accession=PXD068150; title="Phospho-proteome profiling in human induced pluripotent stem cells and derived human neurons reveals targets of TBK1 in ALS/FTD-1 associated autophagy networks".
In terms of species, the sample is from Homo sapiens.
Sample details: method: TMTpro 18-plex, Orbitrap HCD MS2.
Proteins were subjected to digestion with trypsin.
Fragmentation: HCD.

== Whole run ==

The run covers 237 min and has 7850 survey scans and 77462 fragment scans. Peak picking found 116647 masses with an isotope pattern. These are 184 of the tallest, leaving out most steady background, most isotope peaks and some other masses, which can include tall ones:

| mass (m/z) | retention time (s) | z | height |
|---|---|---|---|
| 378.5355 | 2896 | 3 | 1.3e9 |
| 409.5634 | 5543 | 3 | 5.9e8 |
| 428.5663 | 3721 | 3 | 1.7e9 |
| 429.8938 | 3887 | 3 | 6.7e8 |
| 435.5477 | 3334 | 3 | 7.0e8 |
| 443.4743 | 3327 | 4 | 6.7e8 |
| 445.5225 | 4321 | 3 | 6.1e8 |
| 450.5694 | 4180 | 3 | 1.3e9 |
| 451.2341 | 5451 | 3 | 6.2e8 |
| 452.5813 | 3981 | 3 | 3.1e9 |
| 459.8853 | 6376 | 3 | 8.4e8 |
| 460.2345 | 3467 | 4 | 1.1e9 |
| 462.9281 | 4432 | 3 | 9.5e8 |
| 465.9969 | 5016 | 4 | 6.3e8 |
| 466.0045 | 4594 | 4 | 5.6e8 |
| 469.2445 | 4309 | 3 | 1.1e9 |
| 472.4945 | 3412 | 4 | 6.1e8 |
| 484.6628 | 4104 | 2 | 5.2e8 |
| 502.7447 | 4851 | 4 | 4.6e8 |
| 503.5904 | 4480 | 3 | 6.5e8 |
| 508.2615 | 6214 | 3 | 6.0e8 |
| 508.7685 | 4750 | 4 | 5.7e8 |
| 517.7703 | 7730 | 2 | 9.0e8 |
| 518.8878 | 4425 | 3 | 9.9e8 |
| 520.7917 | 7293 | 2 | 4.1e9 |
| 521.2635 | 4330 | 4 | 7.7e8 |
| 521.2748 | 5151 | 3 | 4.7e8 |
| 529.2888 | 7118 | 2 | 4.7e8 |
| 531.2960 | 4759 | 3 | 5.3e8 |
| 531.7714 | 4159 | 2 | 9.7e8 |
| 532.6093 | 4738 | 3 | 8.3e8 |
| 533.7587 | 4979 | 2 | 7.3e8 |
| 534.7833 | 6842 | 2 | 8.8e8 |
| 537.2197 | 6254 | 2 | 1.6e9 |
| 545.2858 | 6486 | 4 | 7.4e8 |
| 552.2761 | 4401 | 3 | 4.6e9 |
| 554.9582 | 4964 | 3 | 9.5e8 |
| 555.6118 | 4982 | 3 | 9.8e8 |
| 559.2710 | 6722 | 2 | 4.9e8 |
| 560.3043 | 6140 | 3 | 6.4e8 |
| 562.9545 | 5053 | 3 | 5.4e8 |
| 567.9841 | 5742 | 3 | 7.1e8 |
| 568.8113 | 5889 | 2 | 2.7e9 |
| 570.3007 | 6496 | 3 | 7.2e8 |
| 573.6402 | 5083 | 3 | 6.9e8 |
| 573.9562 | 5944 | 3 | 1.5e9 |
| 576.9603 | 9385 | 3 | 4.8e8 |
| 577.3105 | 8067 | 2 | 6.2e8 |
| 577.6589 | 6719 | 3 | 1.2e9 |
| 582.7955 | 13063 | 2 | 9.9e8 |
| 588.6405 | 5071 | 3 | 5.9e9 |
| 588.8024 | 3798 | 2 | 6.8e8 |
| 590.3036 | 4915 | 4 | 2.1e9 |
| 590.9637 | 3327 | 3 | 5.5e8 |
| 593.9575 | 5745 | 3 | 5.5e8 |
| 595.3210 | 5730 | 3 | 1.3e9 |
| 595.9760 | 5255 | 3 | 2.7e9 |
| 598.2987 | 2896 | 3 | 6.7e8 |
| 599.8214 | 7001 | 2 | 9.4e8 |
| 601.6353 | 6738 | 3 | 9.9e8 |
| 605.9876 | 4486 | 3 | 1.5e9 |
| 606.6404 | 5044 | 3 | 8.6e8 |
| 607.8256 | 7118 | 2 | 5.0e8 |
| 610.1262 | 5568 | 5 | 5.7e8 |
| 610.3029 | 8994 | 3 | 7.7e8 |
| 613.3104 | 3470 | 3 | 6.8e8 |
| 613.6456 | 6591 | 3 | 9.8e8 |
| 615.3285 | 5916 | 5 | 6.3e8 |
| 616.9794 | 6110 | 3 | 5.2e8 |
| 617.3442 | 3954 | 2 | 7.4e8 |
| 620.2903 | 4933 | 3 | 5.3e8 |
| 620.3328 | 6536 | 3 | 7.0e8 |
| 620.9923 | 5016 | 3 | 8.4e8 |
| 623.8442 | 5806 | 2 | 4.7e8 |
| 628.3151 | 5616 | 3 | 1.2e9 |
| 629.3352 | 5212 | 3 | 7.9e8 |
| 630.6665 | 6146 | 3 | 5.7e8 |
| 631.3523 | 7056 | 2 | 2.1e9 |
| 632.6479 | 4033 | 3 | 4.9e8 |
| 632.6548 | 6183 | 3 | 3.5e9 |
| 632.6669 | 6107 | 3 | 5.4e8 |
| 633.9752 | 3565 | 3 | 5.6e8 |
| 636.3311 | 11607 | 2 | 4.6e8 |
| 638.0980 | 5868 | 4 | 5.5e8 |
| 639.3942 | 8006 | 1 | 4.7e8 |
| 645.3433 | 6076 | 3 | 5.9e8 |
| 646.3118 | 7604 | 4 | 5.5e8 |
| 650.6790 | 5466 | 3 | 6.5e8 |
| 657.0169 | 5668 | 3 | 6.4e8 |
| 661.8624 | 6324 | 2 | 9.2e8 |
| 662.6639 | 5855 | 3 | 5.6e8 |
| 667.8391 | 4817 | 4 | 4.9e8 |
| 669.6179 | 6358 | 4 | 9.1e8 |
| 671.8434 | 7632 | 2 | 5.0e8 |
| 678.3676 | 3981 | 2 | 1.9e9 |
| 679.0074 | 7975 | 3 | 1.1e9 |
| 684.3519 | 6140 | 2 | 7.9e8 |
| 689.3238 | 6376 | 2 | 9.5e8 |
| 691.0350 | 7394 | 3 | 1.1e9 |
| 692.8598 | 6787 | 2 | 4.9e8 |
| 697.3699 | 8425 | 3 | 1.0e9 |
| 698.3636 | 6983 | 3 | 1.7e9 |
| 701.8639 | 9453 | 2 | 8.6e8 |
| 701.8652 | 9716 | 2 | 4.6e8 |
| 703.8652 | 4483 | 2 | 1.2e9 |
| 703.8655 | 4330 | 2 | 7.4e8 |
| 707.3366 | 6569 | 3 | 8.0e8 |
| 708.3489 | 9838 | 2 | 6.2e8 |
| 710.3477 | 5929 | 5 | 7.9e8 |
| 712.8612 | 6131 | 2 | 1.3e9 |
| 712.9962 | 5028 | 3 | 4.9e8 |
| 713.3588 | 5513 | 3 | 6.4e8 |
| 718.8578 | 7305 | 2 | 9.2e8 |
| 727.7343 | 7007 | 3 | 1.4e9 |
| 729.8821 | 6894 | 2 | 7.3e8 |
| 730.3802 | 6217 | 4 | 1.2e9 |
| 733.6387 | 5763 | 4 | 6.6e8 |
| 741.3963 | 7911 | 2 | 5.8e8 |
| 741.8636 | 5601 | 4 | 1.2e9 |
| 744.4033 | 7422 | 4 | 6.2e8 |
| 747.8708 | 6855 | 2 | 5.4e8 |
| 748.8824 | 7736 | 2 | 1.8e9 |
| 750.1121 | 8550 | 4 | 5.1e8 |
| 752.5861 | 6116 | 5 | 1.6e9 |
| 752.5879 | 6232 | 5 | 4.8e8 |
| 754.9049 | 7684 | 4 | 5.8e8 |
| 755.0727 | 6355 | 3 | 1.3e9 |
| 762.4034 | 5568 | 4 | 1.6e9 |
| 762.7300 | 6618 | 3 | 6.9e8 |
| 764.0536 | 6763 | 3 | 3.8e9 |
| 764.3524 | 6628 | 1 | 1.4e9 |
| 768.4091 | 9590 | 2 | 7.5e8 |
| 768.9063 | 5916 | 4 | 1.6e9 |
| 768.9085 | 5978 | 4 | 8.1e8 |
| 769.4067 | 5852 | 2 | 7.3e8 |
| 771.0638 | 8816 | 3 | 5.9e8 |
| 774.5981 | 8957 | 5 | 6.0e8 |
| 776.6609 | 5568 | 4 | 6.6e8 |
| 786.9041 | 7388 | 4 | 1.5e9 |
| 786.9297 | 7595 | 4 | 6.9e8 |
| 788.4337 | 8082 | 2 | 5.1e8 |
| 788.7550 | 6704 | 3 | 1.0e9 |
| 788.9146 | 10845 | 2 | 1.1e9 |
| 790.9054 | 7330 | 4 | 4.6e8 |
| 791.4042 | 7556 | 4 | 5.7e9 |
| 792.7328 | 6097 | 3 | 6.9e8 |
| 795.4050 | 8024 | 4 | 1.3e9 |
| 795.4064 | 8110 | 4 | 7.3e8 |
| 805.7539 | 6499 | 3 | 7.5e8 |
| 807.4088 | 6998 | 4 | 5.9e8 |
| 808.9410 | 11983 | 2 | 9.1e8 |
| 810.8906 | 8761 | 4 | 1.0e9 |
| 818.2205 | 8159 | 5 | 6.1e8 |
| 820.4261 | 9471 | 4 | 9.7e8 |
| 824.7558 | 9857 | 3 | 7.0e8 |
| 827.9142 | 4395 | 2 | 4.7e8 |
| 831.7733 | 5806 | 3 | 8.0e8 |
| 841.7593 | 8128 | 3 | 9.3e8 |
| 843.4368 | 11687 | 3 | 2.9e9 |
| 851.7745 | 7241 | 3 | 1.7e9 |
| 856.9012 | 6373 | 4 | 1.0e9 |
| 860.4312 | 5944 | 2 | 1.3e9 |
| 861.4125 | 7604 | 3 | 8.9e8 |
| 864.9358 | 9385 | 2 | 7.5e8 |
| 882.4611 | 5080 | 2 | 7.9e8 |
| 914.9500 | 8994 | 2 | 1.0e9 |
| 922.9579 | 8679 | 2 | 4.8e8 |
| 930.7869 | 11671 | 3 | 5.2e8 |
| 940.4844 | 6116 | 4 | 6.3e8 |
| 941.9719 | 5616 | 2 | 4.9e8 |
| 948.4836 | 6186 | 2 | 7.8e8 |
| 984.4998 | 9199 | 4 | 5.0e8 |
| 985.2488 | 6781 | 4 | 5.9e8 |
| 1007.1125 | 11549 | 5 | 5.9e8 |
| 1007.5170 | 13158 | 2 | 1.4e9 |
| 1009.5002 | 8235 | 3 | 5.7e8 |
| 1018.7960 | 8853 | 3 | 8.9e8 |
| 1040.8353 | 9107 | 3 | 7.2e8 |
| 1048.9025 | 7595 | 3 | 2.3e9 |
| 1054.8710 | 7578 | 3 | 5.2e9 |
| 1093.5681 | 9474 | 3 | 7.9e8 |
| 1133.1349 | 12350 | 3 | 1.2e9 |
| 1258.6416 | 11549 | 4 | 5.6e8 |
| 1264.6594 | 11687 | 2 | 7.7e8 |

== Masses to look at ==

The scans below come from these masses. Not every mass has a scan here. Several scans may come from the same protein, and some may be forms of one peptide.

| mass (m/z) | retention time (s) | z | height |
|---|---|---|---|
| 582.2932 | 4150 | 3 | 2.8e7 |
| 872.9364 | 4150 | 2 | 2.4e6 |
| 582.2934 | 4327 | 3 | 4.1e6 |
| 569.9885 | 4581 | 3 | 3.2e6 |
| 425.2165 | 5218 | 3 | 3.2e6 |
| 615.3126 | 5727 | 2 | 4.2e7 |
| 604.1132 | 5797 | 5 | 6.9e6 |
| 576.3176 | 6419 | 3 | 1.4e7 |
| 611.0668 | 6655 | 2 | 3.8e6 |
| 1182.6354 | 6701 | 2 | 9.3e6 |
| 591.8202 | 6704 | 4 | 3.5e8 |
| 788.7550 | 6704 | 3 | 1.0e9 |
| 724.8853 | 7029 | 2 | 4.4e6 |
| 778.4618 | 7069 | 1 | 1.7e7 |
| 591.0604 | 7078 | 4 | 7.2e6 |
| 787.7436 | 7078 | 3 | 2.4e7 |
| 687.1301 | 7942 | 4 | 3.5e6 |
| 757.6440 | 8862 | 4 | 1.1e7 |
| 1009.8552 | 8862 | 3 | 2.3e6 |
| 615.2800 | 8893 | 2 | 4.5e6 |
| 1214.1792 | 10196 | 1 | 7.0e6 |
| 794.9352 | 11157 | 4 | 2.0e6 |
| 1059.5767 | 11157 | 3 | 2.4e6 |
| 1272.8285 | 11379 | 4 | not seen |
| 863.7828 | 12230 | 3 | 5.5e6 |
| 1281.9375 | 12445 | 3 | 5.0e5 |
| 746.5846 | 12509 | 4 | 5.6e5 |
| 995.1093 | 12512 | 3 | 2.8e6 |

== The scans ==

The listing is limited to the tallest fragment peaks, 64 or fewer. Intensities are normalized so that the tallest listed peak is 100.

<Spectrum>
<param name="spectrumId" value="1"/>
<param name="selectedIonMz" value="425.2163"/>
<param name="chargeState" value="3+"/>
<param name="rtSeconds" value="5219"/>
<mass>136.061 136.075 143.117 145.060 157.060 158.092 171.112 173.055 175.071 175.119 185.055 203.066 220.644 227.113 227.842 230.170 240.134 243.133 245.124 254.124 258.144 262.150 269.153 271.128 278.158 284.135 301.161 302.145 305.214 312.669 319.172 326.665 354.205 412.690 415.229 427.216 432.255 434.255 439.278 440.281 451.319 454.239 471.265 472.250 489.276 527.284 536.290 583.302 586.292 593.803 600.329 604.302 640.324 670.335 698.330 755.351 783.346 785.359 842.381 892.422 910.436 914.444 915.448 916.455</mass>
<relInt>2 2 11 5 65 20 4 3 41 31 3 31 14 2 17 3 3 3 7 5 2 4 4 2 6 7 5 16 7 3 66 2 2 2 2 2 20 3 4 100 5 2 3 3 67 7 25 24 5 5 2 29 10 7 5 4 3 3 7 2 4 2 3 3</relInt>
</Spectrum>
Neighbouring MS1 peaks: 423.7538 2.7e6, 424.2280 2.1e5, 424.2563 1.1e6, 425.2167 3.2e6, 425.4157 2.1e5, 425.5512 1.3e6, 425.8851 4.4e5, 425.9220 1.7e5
Best match: (tmtpro)-SDYDGIGSR, 99%
Protein: ATP-dependent RNA helicase DDX3X (DDX3X, O00571)
Assignments:
y1: 175.119
y2: 262.150
y3: 319.172
y4: 432.255
y5: 489.276
y6: 604.302
b3: 670.335
b4: 785.359
b5: 842.381
y1-NH3: 158.092
y2-NH3: 245.124
y3-H2O: 301.161
y3-NH3: 302.145
y4-NH3: 415.229
y5-H2O: 471.265
y5-NH3: 472.250
y6-H2O: 586.292
internal IGS-H2O: 240.134
internal IGS: 258.144
immonium Y: 136.075
whole tag: 305.214

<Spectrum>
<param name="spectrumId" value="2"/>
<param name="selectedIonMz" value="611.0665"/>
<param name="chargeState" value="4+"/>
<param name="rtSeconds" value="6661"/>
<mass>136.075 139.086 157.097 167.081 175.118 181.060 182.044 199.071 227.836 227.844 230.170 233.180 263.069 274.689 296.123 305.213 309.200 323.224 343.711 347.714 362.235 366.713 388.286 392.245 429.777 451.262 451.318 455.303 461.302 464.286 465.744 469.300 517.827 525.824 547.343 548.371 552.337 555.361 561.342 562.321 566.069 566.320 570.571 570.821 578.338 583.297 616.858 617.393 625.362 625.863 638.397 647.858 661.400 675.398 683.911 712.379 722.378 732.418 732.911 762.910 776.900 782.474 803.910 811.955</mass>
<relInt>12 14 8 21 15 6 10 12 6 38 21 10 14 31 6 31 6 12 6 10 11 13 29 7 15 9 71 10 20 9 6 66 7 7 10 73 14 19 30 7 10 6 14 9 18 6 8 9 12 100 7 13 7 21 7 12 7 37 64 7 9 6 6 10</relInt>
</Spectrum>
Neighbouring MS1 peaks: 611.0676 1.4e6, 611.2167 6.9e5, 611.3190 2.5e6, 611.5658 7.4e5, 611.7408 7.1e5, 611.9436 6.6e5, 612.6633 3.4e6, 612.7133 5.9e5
Best match: (tmtpro)-K(tmtpro)AEPSEVDM(ox)N(deam)S(ph)PK(tmtpro), 90%
Protein: Nucleolar RNA helicase 2 (DDX21, Q9NR30)
Assignments:
y1: 451.318
y2: 548.371
y2++: 274.689
b3++: 469.300
b4++: 517.827
b5++: 561.342
b6++: 625.863
b7++: 675.398
b8++: 732.911
y3-H3PO4: 617.393
y3-H3PO4++: 309.200
y4-H3PO4: 732.418
y4-H3PO4++: 366.713
b5-H2O++: 552.337
b6-H2O++: 616.858
internal DM(ox): 263.069
whole tag: 305.213

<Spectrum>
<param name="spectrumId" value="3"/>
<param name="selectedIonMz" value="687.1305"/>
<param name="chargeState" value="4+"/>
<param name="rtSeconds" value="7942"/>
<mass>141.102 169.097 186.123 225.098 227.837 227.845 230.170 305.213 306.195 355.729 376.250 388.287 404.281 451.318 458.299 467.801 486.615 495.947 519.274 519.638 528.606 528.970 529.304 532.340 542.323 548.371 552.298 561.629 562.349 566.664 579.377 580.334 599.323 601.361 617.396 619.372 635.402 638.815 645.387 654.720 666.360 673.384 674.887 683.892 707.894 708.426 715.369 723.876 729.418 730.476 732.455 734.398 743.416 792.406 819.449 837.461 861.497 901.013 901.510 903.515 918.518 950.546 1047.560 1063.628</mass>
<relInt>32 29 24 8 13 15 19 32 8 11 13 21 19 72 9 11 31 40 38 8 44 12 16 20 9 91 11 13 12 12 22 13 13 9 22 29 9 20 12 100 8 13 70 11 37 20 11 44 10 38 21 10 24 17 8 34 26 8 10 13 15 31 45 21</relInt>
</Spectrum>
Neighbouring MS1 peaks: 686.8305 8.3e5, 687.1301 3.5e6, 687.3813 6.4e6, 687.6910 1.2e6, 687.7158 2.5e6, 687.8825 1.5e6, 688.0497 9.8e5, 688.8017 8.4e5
Best match: (tmtpro)-K(tmtpro)QS(ph)LGEDHVILEEQK(tmtpro), 99%
Protein: Roquin-2 (RC3H2, Q9HBD1)
Assignments:
y1: 451.318
y2: 579.377
y3: 708.426
y4: 837.461
y5: 950.546
y6: 1063.628
y9++: 707.894
b6++: 666.360
b7++: 723.876
b8++: 792.406
b8+++: 528.606
b9+++: 561.629
b10+++: 599.323
y2-NH3: 562.349
y4-H2O: 819.449
b3-H3PO4++: 467.801
b7-H3PO4++: 674.887
b7-NH3++: 715.369
b8-H3PO4++: 743.416
whole tag: 305.213

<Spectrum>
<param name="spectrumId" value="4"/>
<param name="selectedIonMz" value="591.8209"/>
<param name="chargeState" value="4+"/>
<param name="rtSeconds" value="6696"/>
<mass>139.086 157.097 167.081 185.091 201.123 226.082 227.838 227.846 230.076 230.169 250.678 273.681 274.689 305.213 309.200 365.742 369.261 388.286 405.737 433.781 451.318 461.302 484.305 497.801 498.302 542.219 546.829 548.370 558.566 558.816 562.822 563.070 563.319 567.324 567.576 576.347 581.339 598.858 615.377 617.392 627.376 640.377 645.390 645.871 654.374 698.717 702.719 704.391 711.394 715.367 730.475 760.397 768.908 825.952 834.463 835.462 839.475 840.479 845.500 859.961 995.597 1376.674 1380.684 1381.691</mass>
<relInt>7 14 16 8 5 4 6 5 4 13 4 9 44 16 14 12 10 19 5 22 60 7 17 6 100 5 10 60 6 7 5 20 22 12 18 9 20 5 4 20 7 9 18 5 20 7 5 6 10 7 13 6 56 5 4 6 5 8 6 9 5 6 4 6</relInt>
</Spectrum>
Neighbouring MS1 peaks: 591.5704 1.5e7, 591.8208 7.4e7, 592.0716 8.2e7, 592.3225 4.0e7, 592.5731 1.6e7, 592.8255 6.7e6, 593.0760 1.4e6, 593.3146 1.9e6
Best match: (tmtpro)-K(tmtpro)EEPSQNDIS(ph)PK(tmtpro), 99%
Protein: Nucleolar RNA helicase 2 (DDX21, Q9NR30)
Assignments:
y1: 451.318
y2: 548.370
y2++: 274.689
y3: 715.367
b1++: 369.261
b2++: 433.781
b3: 995.597
b3++: 498.302
b4++: 546.829
b6++: 654.374
b7++: 711.394
b8++: 768.908
y3-H3PO4: 617.392
y3-H3PO4++: 309.200
y4-H3PO4: 730.475
y4-H3PO4++: 365.742
y5-H3PO4: 845.500
b5-H2O++: 581.339
b8-NH3++: 760.397
b10-H3PO4++: 859.961
p-H3PO4++++: 567.324
internal PS-CO: 157.097
internal PS-H2O: 167.081
internal PS: 185.091
internal ND: 230.076
internal PSQND: 542.219
whole tag: 305.213
p-H3PO4++++ iso1: 567.576

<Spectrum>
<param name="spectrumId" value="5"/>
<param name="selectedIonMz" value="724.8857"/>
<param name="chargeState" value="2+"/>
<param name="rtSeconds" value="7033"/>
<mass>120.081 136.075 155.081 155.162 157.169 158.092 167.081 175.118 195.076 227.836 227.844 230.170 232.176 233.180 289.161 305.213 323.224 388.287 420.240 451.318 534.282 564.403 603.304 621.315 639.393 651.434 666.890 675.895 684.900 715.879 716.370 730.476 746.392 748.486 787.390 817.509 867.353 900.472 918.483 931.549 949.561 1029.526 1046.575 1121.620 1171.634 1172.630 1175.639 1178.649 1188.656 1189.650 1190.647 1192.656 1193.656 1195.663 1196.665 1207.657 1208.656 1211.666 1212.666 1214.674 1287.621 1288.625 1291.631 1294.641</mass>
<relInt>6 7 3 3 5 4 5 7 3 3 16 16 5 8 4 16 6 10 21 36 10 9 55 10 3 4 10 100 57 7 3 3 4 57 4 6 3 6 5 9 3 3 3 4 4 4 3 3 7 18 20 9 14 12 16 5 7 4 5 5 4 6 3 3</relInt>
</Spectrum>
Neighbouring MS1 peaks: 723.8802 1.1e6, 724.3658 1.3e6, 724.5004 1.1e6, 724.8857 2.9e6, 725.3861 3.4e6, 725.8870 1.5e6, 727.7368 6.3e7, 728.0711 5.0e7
Best match: (tmtpro)-DNS(ph)PSLK(tmtpro), 99%
Protein: C-Maf-inducing protein (CMIP, Q8IY22)
Assignments:
y1: 451.318
y2: 564.403
y3: 651.434
y4: 748.486
y6: 1029.526
b1: 420.240
b2: 534.282
y4-H2O: 730.476
y5-H3PO4: 817.509
y6-H3PO4: 931.549
b3-H3PO4: 603.304
b5-H3PO4: 787.390
b5-H2O: 867.353
b6-H3PO4: 900.472
p-H3PO4++: 675.895
p-H2O++: 715.879
p-NH3++: 716.370
whole tag: 305.213

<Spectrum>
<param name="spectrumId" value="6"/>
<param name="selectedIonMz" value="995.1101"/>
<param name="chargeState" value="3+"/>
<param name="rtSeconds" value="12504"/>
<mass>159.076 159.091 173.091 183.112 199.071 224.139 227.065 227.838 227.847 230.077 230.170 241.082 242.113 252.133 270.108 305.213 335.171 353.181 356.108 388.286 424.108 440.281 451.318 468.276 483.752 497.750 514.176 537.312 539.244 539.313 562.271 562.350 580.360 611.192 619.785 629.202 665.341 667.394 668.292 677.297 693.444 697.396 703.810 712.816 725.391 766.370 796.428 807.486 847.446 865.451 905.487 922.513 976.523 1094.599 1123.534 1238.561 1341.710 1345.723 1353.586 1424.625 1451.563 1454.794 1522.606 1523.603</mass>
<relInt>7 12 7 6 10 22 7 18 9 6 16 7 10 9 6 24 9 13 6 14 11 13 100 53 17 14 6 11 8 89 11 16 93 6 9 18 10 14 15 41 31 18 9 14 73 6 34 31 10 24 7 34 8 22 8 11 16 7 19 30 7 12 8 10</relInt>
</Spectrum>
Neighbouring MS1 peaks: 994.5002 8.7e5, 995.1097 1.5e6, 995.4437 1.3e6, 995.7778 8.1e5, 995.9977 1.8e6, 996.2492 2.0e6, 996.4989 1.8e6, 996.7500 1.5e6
Best match: (tmtpro)-YAWAS(ph)EEDDASS(ph)LTADNLEK(tmtpro), 65%; or (tmtpro)-YAWAS(ph)EEDDAS(ph)SLTADNLEK(tmtpro), 30%
Protein: Isoform 2 of Centrosomal protein of 131 kDa (CEP131, Q9UPN4-2)
Assignments (top candidate):
y1: 451.318
y2: 580.360
y3: 693.444
y4: 807.486
y5: 922.513
y7: 1094.599
b1: 468.276
b2: 539.313
b3: 725.391
b4: 796.428
b9: 1451.563
b10: 1522.606
y2-H2O: 562.350
y5-NH3: 905.487
y6-NH3: 976.523
b5-H3PO4: 865.451
b7-H3PO4: 1123.534
b8-H3PO4: 1238.561
b9-H3PO4: 1353.586
b10-H3PO4: 1424.625
a1: 440.281
a3: 697.396
internal AS: 159.076
internal TA: 173.091
internal DN: 230.077
immonium W: 159.091
whole tag: 305.213
b10 iso1: 1523.603

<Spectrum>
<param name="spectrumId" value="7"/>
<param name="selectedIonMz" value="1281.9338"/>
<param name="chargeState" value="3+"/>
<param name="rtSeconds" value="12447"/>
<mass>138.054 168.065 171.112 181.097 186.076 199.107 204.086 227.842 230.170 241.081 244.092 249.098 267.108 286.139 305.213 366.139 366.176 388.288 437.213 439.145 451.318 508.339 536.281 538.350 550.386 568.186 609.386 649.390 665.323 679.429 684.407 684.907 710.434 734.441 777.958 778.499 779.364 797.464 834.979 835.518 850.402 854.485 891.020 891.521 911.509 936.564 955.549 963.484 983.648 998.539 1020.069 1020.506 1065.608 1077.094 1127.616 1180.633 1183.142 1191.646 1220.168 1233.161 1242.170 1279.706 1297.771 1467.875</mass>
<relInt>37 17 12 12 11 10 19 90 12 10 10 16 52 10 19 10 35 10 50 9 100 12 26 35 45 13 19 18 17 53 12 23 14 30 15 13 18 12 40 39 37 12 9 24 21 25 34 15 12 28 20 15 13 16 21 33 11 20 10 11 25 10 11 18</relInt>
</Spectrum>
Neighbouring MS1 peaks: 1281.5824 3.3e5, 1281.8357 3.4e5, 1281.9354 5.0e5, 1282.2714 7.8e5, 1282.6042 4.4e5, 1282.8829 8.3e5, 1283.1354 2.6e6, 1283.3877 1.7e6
Best match: (ac)-SHVAVENALGLDQQFAGLDLNSS(ph)DNQSGGSTASK(tmtpro), 50%; or (ac)-SHVAVENALGLDQQFAGLDLNS(ph)SDNQSGGSTASK(tmtpro), 45%
Protein: ATP-dependent RNA helicase DDX3X (DDX3X, O00571)
Assignments (top candidate):
y1: 451.318
y2: 538.350
y3: 609.386
y4: 710.434
y5: 797.464
y6: 854.485
y7: 911.509
y8: 998.539
b2: 267.108
b3: 366.176
b4: 437.213
b5: 536.281
b6: 665.323
b7: 779.364
b8: 850.402
b9: 963.484
b10: 1020.506
b2-H2O: 249.098
internal GLD: 286.139
whole tag: 305.213

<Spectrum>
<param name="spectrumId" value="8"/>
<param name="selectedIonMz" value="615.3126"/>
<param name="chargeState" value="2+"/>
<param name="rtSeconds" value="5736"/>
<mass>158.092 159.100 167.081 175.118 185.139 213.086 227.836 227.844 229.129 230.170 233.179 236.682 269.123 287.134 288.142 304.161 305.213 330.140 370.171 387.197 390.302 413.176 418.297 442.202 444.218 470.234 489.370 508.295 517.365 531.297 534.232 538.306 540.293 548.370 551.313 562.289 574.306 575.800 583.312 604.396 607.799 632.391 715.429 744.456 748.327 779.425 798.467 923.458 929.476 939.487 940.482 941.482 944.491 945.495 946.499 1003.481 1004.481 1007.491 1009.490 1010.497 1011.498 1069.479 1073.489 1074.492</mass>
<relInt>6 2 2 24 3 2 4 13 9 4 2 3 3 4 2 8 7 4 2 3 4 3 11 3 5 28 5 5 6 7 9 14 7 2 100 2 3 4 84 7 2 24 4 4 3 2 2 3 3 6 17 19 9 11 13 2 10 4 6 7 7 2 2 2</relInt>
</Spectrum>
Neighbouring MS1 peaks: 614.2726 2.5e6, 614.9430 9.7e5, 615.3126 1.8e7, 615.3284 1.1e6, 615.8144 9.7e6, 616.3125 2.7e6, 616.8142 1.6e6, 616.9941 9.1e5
Best match: (tmtpro)-LVDM(ox)M(ox)ER, 99%
Protein: ATP-dependent RNA helicase DDX3X (DDX3X, O00571) (or a close relative)
Assignments:
y1: 175.118
y2: 304.161
b1: 418.297
b2: 517.365
b3: 632.391
b4: 779.425
y1-NH3: 158.092
y2-NH3: 287.134
y3-CH4SO: 387.197
y4-CH4SO: 534.232
y6-CH4SO: 748.327
b4-CH4SO: 715.429
a1: 390.302
a2: 489.370
a3: 604.396
p-CH4SO++: 583.312
whole tag: 305.213

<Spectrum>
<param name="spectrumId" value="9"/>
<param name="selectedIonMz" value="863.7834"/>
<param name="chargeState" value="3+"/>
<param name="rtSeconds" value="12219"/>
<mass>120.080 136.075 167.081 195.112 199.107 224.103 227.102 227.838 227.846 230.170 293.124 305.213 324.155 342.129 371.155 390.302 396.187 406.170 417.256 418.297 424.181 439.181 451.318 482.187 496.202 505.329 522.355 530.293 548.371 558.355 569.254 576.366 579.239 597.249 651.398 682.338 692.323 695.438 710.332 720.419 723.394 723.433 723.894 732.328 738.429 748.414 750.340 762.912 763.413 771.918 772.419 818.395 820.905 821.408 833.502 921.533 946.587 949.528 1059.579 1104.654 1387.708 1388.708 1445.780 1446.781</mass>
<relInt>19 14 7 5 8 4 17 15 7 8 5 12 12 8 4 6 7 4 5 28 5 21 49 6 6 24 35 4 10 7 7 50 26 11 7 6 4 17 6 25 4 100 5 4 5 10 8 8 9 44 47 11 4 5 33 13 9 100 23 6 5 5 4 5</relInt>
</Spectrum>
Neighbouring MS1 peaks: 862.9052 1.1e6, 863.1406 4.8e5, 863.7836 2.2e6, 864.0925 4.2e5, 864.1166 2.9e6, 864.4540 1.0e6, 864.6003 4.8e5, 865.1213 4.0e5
Best match: (tmtpro)-LSAFPEPPEDGTLLS(ph)EAK(tmtpro), 99%
Protein: Isoform 2 of Centrosomal protein of 131 kDa (CEP131, Q9UPN4-2) (or a close relative)
Assignments:
y1: 451.318
y2: 522.355
y3: 651.398
y4: 818.395
y12++: 820.905
b1: 418.297
b2: 505.329
b3: 576.366
b4: 723.433
b6: 949.528
b10: 1387.708
y4-H3PO4: 720.419
y5-H3PO4: 833.502
y5-H3PO4++: 417.256
y6-H3PO4: 946.587
y8-H3PO4: 1104.654
y11-H3PO4: 1445.780
y11-H3PO4++: 723.394
y12-H3PO4++: 771.918
b3-H2O: 558.355
a1: 390.302
a3: 548.371
a4: 695.438
a6: 921.533
internal PP: 195.112
internal PE-CO: 199.107
internal PE: 227.102
internal PEP: 324.155
internal PED: 342.129
internal PPED: 439.181
internal PPEDG: 496.202
internal PPEDGT: 597.249
immonium F: 120.080
whole tag: 305.213
y11-H3PO4++ iso1: 723.894
y12-H3PO4++ iso1: 772.419
y12++ iso1: 821.408
b10 iso1: 1388.708
y11-H3PO4 iso1: 1446.781

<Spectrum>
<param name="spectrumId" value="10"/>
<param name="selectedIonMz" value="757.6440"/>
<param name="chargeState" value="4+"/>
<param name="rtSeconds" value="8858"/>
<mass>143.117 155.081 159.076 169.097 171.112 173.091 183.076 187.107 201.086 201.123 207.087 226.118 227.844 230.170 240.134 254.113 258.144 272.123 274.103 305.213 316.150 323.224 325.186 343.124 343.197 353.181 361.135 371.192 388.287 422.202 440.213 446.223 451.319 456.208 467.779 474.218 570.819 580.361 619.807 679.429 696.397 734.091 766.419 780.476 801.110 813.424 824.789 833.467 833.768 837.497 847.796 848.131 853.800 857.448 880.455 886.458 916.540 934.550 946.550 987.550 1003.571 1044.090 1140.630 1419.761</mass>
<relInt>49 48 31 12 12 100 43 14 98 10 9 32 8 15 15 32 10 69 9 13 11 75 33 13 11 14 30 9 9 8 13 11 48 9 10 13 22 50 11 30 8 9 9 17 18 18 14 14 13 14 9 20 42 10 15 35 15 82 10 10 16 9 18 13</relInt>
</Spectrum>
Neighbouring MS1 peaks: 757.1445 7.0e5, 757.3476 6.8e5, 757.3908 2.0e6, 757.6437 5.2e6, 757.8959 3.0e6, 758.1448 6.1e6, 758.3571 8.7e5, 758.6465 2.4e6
Best match: (tmtpro)-EAAVSASDILQESAIHS(ph)PGTVEK(tmtpro), 90%
Protein: Protein CUSTOS (CUSTOS, Q96C57)
Assignments:
y1: 451.319
y2: 580.361
y3: 679.429
y4: 780.476
y5: 837.497
y6: 934.550
y6++: 467.779
y8++: 619.807
b6: 833.467
y6-H2O: 916.540
y7-H3PO4: 1003.571
y8-H3PO4: 1140.630
y8-H3PO4++: 570.819
internal AVS-H2O: 240.134
internal AVS: 258.144
internal ASD: 274.103
internal SDI: 316.150
internal LQE-H2O: 353.181
internal SASD: 361.135
internal LQE: 371.192
whole tag: 305.213

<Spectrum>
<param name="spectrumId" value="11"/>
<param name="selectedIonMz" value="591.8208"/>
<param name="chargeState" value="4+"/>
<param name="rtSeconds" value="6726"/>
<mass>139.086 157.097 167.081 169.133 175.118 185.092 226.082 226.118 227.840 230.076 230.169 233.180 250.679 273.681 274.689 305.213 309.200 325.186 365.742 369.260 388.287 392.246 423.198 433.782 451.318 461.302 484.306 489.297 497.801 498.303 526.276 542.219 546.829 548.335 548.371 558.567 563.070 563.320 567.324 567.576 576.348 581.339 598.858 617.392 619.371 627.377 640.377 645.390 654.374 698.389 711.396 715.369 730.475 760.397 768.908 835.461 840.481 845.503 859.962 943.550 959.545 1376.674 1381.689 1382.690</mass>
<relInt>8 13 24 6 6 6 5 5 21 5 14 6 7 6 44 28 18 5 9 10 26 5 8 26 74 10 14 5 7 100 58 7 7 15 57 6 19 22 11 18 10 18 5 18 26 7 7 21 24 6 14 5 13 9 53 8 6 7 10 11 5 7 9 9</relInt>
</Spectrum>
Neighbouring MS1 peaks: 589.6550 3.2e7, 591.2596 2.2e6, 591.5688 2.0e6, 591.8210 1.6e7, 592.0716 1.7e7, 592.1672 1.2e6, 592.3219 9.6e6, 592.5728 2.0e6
Same precursor as scan 4. Shared peaks include that scan's b4++, b6++, b7++, b8++, y1, y2, y2++ and y3.
Best match: (tmtpro)-K(tmtpro)EEPSQNDIS(ph)PK(tmtpro), 99%
Protein: Nucleolar RNA helicase 2 (DDX21, Q9NR30)
Assignments:
y1: 451.318
y2: 548.371
y2++: 274.689
y3: 715.369
b1++: 369.260
b2++: 433.782
b3++: 498.303
b4++: 546.829
b6++: 654.374
b7++: 711.396
b8++: 768.908
y3-H3PO4: 617.392
y3-H3PO4++: 309.200
y4-H3PO4: 730.475
y4-H3PO4++: 365.742
y5-H3PO4: 845.503
y6-H3PO4: 959.545
b3-H2O++: 489.297
b5-H2O++: 581.339
b8-NH3++: 760.397
b10-H3PO4++: 859.962
p-H3PO4++++: 567.324
internal PS-CO: 157.097
internal PS-H2O: 167.081
internal PS: 185.092
internal ND: 230.076
internal PSQND: 542.219
whole tag: 305.213
p-H3PO4++++ iso1: 567.576

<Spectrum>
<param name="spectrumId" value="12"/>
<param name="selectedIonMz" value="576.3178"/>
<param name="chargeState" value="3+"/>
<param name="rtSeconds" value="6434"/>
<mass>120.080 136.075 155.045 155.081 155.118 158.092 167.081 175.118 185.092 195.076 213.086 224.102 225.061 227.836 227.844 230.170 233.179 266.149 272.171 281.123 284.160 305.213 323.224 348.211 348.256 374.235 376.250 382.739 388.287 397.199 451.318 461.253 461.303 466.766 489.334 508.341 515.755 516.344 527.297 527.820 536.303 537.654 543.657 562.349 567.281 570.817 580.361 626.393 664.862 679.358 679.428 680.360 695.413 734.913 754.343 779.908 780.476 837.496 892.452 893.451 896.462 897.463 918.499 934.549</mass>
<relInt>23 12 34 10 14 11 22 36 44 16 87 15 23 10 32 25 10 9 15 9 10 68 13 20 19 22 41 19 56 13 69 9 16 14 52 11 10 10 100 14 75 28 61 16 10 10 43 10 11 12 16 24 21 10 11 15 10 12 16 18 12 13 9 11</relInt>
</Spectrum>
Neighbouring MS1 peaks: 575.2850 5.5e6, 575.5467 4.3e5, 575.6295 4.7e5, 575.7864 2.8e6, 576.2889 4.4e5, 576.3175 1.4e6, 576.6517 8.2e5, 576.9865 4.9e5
Against scan 10, this peptide measures about 1300.62 Da lighter. Shared peaks include that scan's y1, y2, y3, y4, y5 and y6.
Best match: (tmtpro)-AIHS(ph)PGTVEK(tmtpro), 99%
Protein: Protein CUSTOS (CUSTOS, Q96C57)
Assignments:
y1: 451.318
y2: 580.361
y3: 679.428
y4: 780.476
y5: 837.496
y6: 934.549
b1: 376.250
b2: 489.334
b3: 626.393
b4++: 397.199
y2-H2O: 562.349
y8-H3PO4++: 570.817
b4-H3PO4: 695.413
b4-H3PO4++: 348.211
b7-H2O++: 515.755
a1: 348.256
p-H3PO4+++: 543.657
whole tag: 305.213

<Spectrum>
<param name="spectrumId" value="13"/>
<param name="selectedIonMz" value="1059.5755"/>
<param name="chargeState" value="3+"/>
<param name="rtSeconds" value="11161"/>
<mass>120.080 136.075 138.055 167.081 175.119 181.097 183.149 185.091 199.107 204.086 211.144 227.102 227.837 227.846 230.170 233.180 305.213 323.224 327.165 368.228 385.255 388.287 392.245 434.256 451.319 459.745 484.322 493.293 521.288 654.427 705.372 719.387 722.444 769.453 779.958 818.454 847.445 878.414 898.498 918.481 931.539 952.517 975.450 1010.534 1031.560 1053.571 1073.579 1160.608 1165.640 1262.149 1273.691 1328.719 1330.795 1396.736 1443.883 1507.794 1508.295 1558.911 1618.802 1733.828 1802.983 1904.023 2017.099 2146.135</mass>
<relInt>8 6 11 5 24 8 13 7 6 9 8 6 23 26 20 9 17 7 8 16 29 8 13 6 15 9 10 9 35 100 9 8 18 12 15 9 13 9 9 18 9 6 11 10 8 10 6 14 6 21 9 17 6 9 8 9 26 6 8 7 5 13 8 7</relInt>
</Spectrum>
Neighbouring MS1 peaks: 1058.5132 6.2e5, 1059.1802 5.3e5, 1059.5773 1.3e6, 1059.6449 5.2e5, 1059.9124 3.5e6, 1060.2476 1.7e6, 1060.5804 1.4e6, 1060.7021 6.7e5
Best match: (tmtpro)-SEPTQALELTEDDIK(tmtpro)EDGIVPLR, 99%
Protein: Thioredoxin-like protein 1 (TXNL1, O43396)
Assignments:
y1: 175.119
y3: 385.255
y4: 484.322
y6: 654.427
y7: 769.453
y8: 898.498
y9: 1330.795
y10: 1443.883
y10++: 722.444
y11: 1558.911
y11++: 779.958
y13: 1802.983
y14: 1904.023
y14++: 952.517
y15: 2017.099
y16: 2146.135
y16++: 1073.579
y18++: 1165.640
y21++: 1328.719
b1: 392.245
b2: 521.288
b4: 719.387
b5: 847.445
b6: 918.481
b7: 1031.560
b8: 1160.608
b9: 1273.691
b12: 1618.802
b13: 1733.828
b17++: 1262.149
b20++: 1396.736
y3-NH3: 368.228
a2: 493.293
p-H2O+++: 1053.571
internal PT-H2O: 181.097
internal PL-CO: 183.149
internal PT: 199.107
internal PL: 211.144
internal EP: 227.102
internal PTQ: 327.165
whole tag: 305.213

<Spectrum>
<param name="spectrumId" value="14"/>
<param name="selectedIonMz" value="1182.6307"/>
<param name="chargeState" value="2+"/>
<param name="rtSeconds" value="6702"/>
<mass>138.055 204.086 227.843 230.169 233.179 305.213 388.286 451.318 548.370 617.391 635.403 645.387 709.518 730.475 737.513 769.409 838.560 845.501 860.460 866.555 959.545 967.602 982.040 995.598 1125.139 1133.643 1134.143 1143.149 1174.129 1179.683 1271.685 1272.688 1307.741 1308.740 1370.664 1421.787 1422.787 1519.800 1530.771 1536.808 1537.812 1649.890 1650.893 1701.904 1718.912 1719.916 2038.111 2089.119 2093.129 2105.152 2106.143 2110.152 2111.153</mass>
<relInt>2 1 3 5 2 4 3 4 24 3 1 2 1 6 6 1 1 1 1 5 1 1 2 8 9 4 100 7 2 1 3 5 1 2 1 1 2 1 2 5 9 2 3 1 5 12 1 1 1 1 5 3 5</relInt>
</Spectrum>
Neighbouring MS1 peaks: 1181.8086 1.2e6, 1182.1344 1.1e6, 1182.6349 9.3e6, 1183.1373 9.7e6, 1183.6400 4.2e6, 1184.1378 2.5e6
The same neutral mass as scan 4, at another charge and at about the same time. The peaks in common include scan 4's b3, y1 and y2.
Best match: (tmtpro)-K(tmtpro)EEPSQNDIS(ph)PK(tmtpro), 99%
Protein: Nucleolar RNA helicase 2 (DDX21, Q9NR30)
Assignments:
y1: 451.318
y2: 548.370
b1: 737.513
b2: 866.555
b3: 995.598
b5: 1179.683
b6: 1307.741
b7: 1421.787
b8: 1536.808
b9: 1649.890
y3-H3PO4: 617.391
y4-H3PO4: 730.475
y5-H3PO4: 845.501
y6-H3PO4: 959.545
y9-H3PO4: 1271.685
b10-H3PO4: 1718.912
a1: 709.518
a2: 838.560
a3: 967.602
p-H3PO4++: 1133.643
whole tag: 305.213
b6 iso1: 1308.740
b7 iso1: 1422.787
b8 iso1: 1537.812

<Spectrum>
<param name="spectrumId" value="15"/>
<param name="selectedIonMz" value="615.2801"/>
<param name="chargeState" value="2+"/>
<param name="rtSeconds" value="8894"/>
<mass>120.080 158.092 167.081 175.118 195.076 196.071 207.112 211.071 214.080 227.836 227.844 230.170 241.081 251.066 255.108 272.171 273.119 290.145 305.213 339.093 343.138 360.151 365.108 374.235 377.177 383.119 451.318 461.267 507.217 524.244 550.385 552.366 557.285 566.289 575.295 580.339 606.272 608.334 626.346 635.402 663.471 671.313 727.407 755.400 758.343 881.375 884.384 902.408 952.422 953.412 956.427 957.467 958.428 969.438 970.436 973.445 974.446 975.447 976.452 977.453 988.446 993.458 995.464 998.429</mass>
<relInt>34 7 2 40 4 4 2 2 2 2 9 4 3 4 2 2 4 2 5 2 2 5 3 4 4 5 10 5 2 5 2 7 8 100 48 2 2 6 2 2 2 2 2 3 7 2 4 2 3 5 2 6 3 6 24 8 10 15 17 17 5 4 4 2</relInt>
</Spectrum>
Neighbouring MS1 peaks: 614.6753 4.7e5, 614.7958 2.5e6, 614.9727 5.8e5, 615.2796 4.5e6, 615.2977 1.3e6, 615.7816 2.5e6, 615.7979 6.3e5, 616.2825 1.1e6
Best match: (tmtpro)-S(ph)SFFSDR, 98%
Protein: ATP-dependent RNA helicase DDX3X (DDX3X, O00571)
Assignments:
y1: 175.118
y2: 290.145
y3: 377.177
y4: 524.244
y5: 671.313
y6: 758.343
y1-NH3: 158.092
y2-NH3: 273.119
y3-NH3: 360.151
y4-NH3: 507.217
b2-H3PO4: 461.267
b3-H3PO4: 608.334
b4-H3PO4: 755.400
b6-H3PO4: 957.467
p-H3PO4++: 566.289
p-H2O++: 606.272
immonium F: 120.080
whole tag: 305.213

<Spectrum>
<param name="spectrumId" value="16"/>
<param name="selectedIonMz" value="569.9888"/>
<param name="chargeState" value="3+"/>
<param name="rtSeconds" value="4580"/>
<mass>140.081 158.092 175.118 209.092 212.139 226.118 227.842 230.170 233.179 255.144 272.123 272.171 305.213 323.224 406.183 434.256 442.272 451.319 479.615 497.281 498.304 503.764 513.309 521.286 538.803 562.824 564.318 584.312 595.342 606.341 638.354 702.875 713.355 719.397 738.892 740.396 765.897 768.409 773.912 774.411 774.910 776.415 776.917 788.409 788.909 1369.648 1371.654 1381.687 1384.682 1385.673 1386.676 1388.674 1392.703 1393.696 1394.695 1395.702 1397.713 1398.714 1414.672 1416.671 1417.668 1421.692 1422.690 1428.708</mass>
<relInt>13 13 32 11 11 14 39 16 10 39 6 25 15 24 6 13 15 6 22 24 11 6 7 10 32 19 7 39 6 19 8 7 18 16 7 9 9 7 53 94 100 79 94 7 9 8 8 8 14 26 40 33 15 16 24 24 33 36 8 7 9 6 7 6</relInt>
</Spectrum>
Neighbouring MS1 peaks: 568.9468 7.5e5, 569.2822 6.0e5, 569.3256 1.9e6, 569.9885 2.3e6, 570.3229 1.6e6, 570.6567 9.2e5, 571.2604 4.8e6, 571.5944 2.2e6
Best match: (tmtpro)-EK(tmtpro)EESPQPR, 99%
Protein: Protein CUSTOS (CUSTOS, Q96C57)
Assignments:
y1: 175.118
y2: 272.171
y4: 497.281
y5: 584.312
y6: 713.355
b1: 434.256
b3++: 498.304
b4++: 562.824
b5++: 606.341
y1-NH3: 158.092
y2-NH3: 255.144
whole tag: 305.213

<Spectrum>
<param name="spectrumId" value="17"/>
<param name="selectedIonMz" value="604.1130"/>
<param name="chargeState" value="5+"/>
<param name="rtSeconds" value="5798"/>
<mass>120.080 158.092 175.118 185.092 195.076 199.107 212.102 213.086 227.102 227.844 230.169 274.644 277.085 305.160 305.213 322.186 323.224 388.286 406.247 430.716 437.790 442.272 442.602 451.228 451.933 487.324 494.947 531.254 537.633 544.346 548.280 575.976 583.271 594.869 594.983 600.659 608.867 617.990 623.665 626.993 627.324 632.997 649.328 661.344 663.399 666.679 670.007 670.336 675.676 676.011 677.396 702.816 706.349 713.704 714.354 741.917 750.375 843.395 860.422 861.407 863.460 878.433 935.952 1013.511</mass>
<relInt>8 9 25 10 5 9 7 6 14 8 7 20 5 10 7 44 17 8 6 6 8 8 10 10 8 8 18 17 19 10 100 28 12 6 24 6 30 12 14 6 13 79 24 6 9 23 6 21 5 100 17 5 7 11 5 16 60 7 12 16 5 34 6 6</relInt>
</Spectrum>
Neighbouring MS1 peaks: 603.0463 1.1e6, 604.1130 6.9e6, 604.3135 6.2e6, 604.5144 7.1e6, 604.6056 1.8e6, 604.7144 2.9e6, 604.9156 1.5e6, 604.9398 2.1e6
Best match: (tmtpro)-HK(tmtpro)VNEHEQDGNELQTTPEFR, 99%
Protein: Protein CUSTOS (CUSTOS, Q96C57)
Assignments:
y1: 175.118
y2: 322.186
y3: 451.228
y4: 548.280
y4++: 274.644
y5: 649.328
y6: 750.375
y7: 878.433
b1: 442.272
b2++: 437.790
b3++: 487.324
b4++: 544.346
b5++: 608.867
b5+++: 406.247
b6++: 677.396
b6+++: 451.933
b7++: 741.917
b7+++: 494.947
b8+++: 537.633
b9++: 863.460
b9+++: 575.976
b10+++: 594.983
b11+++: 632.997
b12++: 1013.511
b12+++: 676.011
b13+++: 713.704
y1-NH3: 158.092
y2-NH3: 305.160
y4-NH3: 531.254
y7-H2O: 860.422
y7-NH3: 861.407
y7-H2O++: 430.716
internal TP: 199.107
internal PE: 227.102
immonium F: 120.080
whole tag: 305.213

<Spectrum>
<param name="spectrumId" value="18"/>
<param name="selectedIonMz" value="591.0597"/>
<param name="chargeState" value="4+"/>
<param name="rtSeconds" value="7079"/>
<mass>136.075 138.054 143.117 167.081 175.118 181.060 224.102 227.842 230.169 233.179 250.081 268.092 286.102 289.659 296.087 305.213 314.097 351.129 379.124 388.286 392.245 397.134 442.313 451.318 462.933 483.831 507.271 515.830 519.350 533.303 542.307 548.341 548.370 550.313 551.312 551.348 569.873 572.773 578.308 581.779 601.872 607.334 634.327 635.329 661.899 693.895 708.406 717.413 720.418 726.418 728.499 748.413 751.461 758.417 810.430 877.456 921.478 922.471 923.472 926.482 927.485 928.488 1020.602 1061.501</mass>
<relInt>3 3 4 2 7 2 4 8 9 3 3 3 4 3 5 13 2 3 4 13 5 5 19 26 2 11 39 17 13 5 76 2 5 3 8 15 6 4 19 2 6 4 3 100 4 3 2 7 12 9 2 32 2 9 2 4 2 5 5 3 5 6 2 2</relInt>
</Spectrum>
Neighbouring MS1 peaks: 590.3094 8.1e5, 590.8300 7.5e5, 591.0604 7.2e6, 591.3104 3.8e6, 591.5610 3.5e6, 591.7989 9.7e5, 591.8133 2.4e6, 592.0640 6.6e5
Best match: (tmtpro)-SDAGLES(ph)DTAM(ox)K(tmtpro)K(tmtpro), 98%
Protein: Nucleolar RNA helicase 2 (DDX21, Q9NR30)
Assignments:
y1: 451.318
y2++: 442.313
y3++: 515.830
y4++: 551.348
y5++: 601.872
b1: 392.245
b2: 507.271
b3: 578.308
b4: 635.329
b5: 748.413
b6: 877.456
y3-CH4SO++: 483.831
y4-CH4SO++: 519.350
y5-CH4SO++: 569.873
y7-H3PO4++: 693.895
y8-H3PO4++: 758.417
b8-H3PO4: 1061.501
a3: 550.313
a4: 607.334
a5: 720.418
whole tag: 305.213

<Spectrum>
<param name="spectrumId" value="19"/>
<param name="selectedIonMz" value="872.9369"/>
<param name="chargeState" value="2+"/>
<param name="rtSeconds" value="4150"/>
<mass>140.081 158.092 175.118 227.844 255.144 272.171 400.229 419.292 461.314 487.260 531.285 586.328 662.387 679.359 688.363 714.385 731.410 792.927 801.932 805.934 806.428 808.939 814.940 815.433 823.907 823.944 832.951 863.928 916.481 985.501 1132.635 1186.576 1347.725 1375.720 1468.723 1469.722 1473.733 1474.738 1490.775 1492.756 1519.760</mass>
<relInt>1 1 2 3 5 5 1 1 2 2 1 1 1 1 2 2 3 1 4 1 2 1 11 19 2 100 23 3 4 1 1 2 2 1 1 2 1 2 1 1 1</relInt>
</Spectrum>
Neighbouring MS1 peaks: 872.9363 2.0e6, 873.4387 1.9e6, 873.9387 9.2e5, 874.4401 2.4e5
Best match: (tmtpro)-RSNS(ph)TTQVSQPR, 95%
Protein: Isoform 2 of Centrosomal protein of 131 kDa (CEP131, Q9UPN4-2) (or a close relative)
Assignments:
y1: 175.118
y2: 272.171
y3: 400.229
y4: 487.260
y5: 586.328
y6: 714.385
y7: 815.433
y8: 916.481
b1: 461.314
b3: 662.387
y1-NH3: 158.092
y2-NH3: 255.144
y9-H3PO4: 985.501
y11-H3PO4: 1186.576
b4-H3PO4: 731.410
b7-H3PO4++: 531.285
b10-H3PO4: 1375.720
b10-H3PO4++: 688.363
p-H3PO4++: 823.944
p-H2O++: 863.928

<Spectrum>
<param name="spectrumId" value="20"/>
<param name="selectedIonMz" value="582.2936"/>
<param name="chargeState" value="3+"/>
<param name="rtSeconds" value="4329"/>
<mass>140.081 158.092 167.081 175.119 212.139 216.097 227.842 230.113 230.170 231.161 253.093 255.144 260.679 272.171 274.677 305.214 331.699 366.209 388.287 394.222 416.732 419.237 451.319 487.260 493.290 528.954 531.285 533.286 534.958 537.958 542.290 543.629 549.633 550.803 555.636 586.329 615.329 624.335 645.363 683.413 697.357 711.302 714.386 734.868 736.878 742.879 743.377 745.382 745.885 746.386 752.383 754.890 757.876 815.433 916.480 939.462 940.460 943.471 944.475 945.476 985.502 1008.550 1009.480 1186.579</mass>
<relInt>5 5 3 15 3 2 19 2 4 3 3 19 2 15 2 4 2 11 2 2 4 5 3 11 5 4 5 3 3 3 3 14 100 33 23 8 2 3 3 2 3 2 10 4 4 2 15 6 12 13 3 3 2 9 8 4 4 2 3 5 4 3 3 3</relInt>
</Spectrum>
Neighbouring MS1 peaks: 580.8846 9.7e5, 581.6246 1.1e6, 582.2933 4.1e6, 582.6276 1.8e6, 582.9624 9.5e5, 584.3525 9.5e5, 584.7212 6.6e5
The same neutral mass as scan 19, at another charge, but 3 min later. Shared peaks include scan 19's y1, y2, y4, y5, y6, y7 and y8.
Best match: (tmtpro)-RSNS(ph)TTQVSQPR, 99%
Protein: Isoform 2 of Centrosomal protein of 131 kDa (CEP131, Q9UPN4-2) (or a close relative)
Assignments:
y1: 175.119
y2: 272.171
y4: 487.260
y5: 586.329
y6: 714.386
y7: 815.433
y8: 916.480
b1++: 231.161
b2++: 274.677
b3++: 331.699
y1-NH3: 158.092
y2-NH3: 255.144
y6-NH3: 697.357
y9-H3PO4: 985.502
y11-H3PO4: 1186.579
b3-NH3: 645.363
b4-H3PO4++: 366.209
b5-H3PO4++: 416.732
b7-H3PO4++: 531.285
b9-H3PO4++: 624.335
p-H3PO4+++: 549.633
internal SQ: 216.097
internal TQ: 230.113
whole tag: 305.214

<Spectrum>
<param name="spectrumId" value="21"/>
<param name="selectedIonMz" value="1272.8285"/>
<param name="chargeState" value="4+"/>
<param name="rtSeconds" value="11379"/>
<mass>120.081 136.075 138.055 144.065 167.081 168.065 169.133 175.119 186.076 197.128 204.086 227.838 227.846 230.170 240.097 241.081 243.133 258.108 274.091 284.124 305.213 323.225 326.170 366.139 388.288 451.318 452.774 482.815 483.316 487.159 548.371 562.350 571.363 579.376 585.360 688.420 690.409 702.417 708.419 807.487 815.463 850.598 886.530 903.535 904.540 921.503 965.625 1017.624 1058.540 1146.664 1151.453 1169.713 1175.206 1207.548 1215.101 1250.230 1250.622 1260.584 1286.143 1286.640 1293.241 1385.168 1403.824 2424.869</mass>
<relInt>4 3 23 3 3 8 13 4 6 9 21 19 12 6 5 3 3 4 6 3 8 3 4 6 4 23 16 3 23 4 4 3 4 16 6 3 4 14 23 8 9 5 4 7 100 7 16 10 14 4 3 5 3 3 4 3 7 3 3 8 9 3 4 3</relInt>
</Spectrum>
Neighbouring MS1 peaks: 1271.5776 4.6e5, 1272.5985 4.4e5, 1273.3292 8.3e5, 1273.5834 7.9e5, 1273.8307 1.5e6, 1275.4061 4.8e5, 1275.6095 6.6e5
Best match: (tmtpro)-LK(tmtpro)NGFPHPEPDC(cam)NPSEAAS(ph)EES(ph)NS(ph)EIEQEIPVEQK(tmtpro), 15%; or (tmtpro)-LK(tmtpro)NGFPHPEPDC(cam)NPS(ph)EAAS(ph)EES(ph)NSEIEQEIPVEQK(tmtpro), 15%; or (tmtpro)-LK(tmtpro)NGFPHPEPDC(cam)NPS(ph)EAAS(ph)EESNS(ph)EIEQEIPVEQK(tmtpro), 15%; or (tmtpro)-LK(tmtpro)NGFPHPEPDC(cam)NPS(ph)EAASEES(ph)NS(ph)EIEQEIPVEQK(tmtpro), 15%; or none of these, 40%
Protein: Nucleolar RNA helicase 2 (DDX21, Q9NR30), if the peptide is right
Assignments (top candidate):
y1: 451.318
y2: 579.376
y3: 708.419
y4: 807.487
y5: 904.540
y5++: 452.774
y6: 1017.624
y7: 1146.664
b2: 850.598
y2-NH3: 562.350
y3-H2O: 690.409
y5-H2O: 886.530
internal PVE: 326.170
internal PDC(cam)N: 487.159
immonium F: 120.081
whole tag: 305.213

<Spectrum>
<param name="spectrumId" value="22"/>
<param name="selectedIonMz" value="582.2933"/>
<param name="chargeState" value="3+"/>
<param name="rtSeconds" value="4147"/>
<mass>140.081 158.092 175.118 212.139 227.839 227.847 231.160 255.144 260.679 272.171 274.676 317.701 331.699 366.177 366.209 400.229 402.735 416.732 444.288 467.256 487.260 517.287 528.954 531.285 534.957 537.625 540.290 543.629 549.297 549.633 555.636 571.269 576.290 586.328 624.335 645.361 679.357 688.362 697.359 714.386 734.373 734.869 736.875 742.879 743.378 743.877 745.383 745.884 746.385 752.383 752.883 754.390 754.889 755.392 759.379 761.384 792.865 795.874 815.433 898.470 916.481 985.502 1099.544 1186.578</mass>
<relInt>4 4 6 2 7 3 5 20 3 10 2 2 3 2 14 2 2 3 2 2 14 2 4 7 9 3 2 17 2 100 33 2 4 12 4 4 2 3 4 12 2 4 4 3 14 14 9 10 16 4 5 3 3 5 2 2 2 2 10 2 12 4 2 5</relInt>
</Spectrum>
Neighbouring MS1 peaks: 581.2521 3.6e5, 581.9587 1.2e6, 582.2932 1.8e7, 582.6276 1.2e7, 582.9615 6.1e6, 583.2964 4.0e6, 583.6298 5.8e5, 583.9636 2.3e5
The same precursor as scan 20, but 3 min earlier. Shared peaks include scan 20's b3++, y1, y2, y4, y5, y6, y7 and y8.
Best match: (tmtpro)-RSNS(ph)TTQVSQPR, 99%
Protein: Isoform 2 of Centrosomal protein of 131 kDa (CEP131, Q9UPN4-2) (or a close relative)
Assignments:
y1: 175.118
y2: 272.171
y3: 400.229
y4: 487.260
y5: 586.328
y6: 714.386
y7: 815.433
y8: 916.481
b1++: 231.160
b2++: 274.676
b3++: 331.699
y1-NH3: 158.092
y2-NH3: 255.144
y6-NH3: 697.359
y8-H2O: 898.470
y9-H3PO4: 985.502
y10-H3PO4: 1099.544
y11-H3PO4: 1186.578
b3-NH3: 645.361
b4-H3PO4++: 366.209
b5-H3PO4++: 416.732
b6-H3PO4++: 467.256
b7-H3PO4++: 531.285
b7-H2O++: 571.269
b9-H3PO4++: 624.335
b10-H3PO4++: 688.362
p-H3PO4+++: 549.633
p-H2O+++: 576.290

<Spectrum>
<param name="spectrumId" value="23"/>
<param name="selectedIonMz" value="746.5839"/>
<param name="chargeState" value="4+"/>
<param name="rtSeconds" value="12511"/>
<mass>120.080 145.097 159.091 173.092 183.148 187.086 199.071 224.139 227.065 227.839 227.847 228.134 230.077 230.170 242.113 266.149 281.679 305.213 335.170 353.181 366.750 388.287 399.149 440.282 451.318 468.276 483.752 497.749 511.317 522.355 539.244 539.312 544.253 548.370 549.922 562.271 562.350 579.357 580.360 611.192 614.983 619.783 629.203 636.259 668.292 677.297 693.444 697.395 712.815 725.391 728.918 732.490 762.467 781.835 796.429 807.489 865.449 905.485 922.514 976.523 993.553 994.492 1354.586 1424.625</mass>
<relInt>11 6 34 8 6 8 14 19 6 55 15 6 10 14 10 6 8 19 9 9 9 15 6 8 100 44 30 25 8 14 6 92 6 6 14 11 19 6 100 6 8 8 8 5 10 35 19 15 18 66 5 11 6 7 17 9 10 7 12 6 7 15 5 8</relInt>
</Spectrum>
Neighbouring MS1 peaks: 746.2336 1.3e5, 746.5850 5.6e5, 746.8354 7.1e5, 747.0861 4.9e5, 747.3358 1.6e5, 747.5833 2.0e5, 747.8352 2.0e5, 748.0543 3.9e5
Best match: (tmtpro)-YAWAS(ph)EEDDASS(ph)LTADNLEK(tmtpro), 55%; or (tmtpro)-YAWAS(ph)EEDDAS(ph)SLTADNLEK(tmtpro), 35%; or (tmtpro)-YAWAS(ph)EEDDASSLT(ph)ADNLEK(tmtpro), 10%
Protein: Isoform 2 of Centrosomal protein of 131 kDa (CEP131, Q9UPN4-2)
Assignments (top candidate):
y1: 451.318
y2: 580.360
y3: 693.444
y4: 807.489
y5: 922.514
y6: 993.553
b1: 468.276
b2: 539.312
b3: 725.391
b4: 796.429
y2-H2O: 562.350
y2-H2O++: 281.679
y5-NH3: 905.485
y6-NH3: 976.523
b5-H3PO4: 865.449
b6-H3PO4: 994.492
b10-H3PO4: 1424.625
a1: 440.282
a2: 511.317
a3: 697.395
internal TA-CO: 145.097
internal TA: 173.092
internal NL: 228.134
internal DN: 230.077
immonium W: 159.091
whole tag: 305.213

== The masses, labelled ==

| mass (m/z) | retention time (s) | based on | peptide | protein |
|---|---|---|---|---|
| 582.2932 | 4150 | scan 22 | (tmtpro)-RSNS(ph)TTQVSQPR | CEP131 (or a close relative) |
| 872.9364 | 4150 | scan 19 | (tmtpro)-RSNS(ph)TTQVSQPR | CEP131 (or a close relative) |
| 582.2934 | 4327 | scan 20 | (tmtpro)-RSNS(ph)TTQVSQPR | CEP131 (or a close relative) |
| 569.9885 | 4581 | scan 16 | (tmtpro)-EK(tmtpro)EESPQPR | CUSTOS |
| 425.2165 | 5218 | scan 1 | (tmtpro)-SDYDGIGSR | DDX3X |
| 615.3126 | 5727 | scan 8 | (tmtpro)-LVDM(ox)M(ox)ER | DDX3X (or a close relative) |
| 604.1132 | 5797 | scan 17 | (tmtpro)-HK(tmtpro)VNEHEQDGNELQTTPEFR | CUSTOS |
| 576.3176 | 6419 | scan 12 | (tmtpro)-AIHS(ph)PGTVEK(tmtpro) | CUSTOS |
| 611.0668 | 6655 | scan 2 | (tmtpro)-K(tmtpro)AEPSEVDM(ox)N(deam)S(ph)PK(tmtpro) | DDX21 |
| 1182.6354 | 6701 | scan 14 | (tmtpro)-K(tmtpro)EEPSQNDIS(ph)PK(tmtpro) | DDX21 |
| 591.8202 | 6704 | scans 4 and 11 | (tmtpro)-K(tmtpro)EEPSQNDIS(ph)PK(tmtpro) | DDX21 |
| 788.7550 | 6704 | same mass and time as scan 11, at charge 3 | (tmtpro)-K(tmtpro)EEPSQNDIS(ph)PK(tmtpro) | DDX21 |
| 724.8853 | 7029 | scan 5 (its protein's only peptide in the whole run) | (tmtpro)-DNS(ph)PSLK(tmtpro) | CMIP (rests on one peptide) |
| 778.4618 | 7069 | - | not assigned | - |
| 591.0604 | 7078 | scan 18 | (tmtpro)-SDAGLES(ph)DTAM(ox)K(tmtpro)K(tmtpro) | DDX21 |
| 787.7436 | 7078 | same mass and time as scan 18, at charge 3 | (tmtpro)-SDAGLES(ph)DTAM(ox)K(tmtpro)K(tmtpro) | DDX21 |
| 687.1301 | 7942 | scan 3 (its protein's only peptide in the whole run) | (tmtpro)-K(tmtpro)QS(ph)LGEDHVILEEQK(tmtpro) | RC3H2 (rests on one peptide) |
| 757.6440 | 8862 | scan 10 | (tmtpro)-EAAVSASDILQESAIHS(ph)PGTVEK(tmtpro) | CUSTOS |
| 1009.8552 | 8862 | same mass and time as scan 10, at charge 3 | (tmtpro)-EAAVSASDILQESAIHS(ph)PGTVEK(tmtpro) | CUSTOS |
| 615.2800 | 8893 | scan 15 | (tmtpro)-S(ph)SFFSDR | DDX3X |
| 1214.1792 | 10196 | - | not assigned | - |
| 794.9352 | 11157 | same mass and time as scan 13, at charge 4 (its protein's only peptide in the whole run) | (tmtpro)-SEPTQALELTEDDIK(tmtpro)EDGIVPLR | TXNL1 (rests on one peptide) |
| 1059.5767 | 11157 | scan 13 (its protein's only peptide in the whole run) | (tmtpro)-SEPTQALELTEDDIK(tmtpro)EDGIVPLR | TXNL1 (rests on one peptide) |
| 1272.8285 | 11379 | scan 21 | (tmtpro)-LK(tmtpro)NGFPHPEPDC(cam)NPSEAAS(ph)EES(ph)NS(ph)EIEQEIPVEQK(tmtpro) (only a guess) | DDX21, if the peptide is right |
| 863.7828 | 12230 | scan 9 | (tmtpro)-LSAFPEPPEDGTLLS(ph)EAK(tmtpro) | CEP131 (or a close relative) |
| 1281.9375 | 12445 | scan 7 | (ac)-SHVAVENALGLDQQFAGLDLNSS(ph)DNQSGGSTASK(tmtpro) (site uncertain) | DDX3X |
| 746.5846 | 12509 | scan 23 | (tmtpro)-YAWAS(ph)EEDDASS(ph)LTADNLEK(tmtpro) (site uncertain) | CEP131 |
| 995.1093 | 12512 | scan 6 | (tmtpro)-YAWAS(ph)EEDDASS(ph)LTADNLEK(tmtpro) (site uncertain) | CEP131 |

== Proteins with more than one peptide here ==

- Scans 1, 7, 8 and 15: 4 peptides of ATP-dependent RNA helicase DDX3X (DDX3X, O00571). These scans cover residues 2-35, 82-88, 102-110 and 327-333 of its 662 residues. 1 of the peptides could also come from a close relative.
- Scans 2, 4, 11, 14 and 18: 3 peptides of Nucleolar RNA helicase 2 (DDX21, Q9NR30). These scans cover residues 7-19, 61-73 and 80-91 of its 783 residues. Scan 21 may belong here too.
- Scans 6, 9, 19, 20, 22 and 23: 3 peptides of Isoform 2 of Centrosomal protein of 131 kDa (CEP131, Q9UPN4-2). These scans cover residues 75-86, 485-504 and 508-525 of its 1080 residues. 2 of the peptides could also come from a close relative.
- Scans 10, 12, 16 and 17: 4 peptides of Protein CUSTOS (CUSTOS, Q96C57). These scans cover residues 64-83, 134-142 and 163-185 of its 262 residues.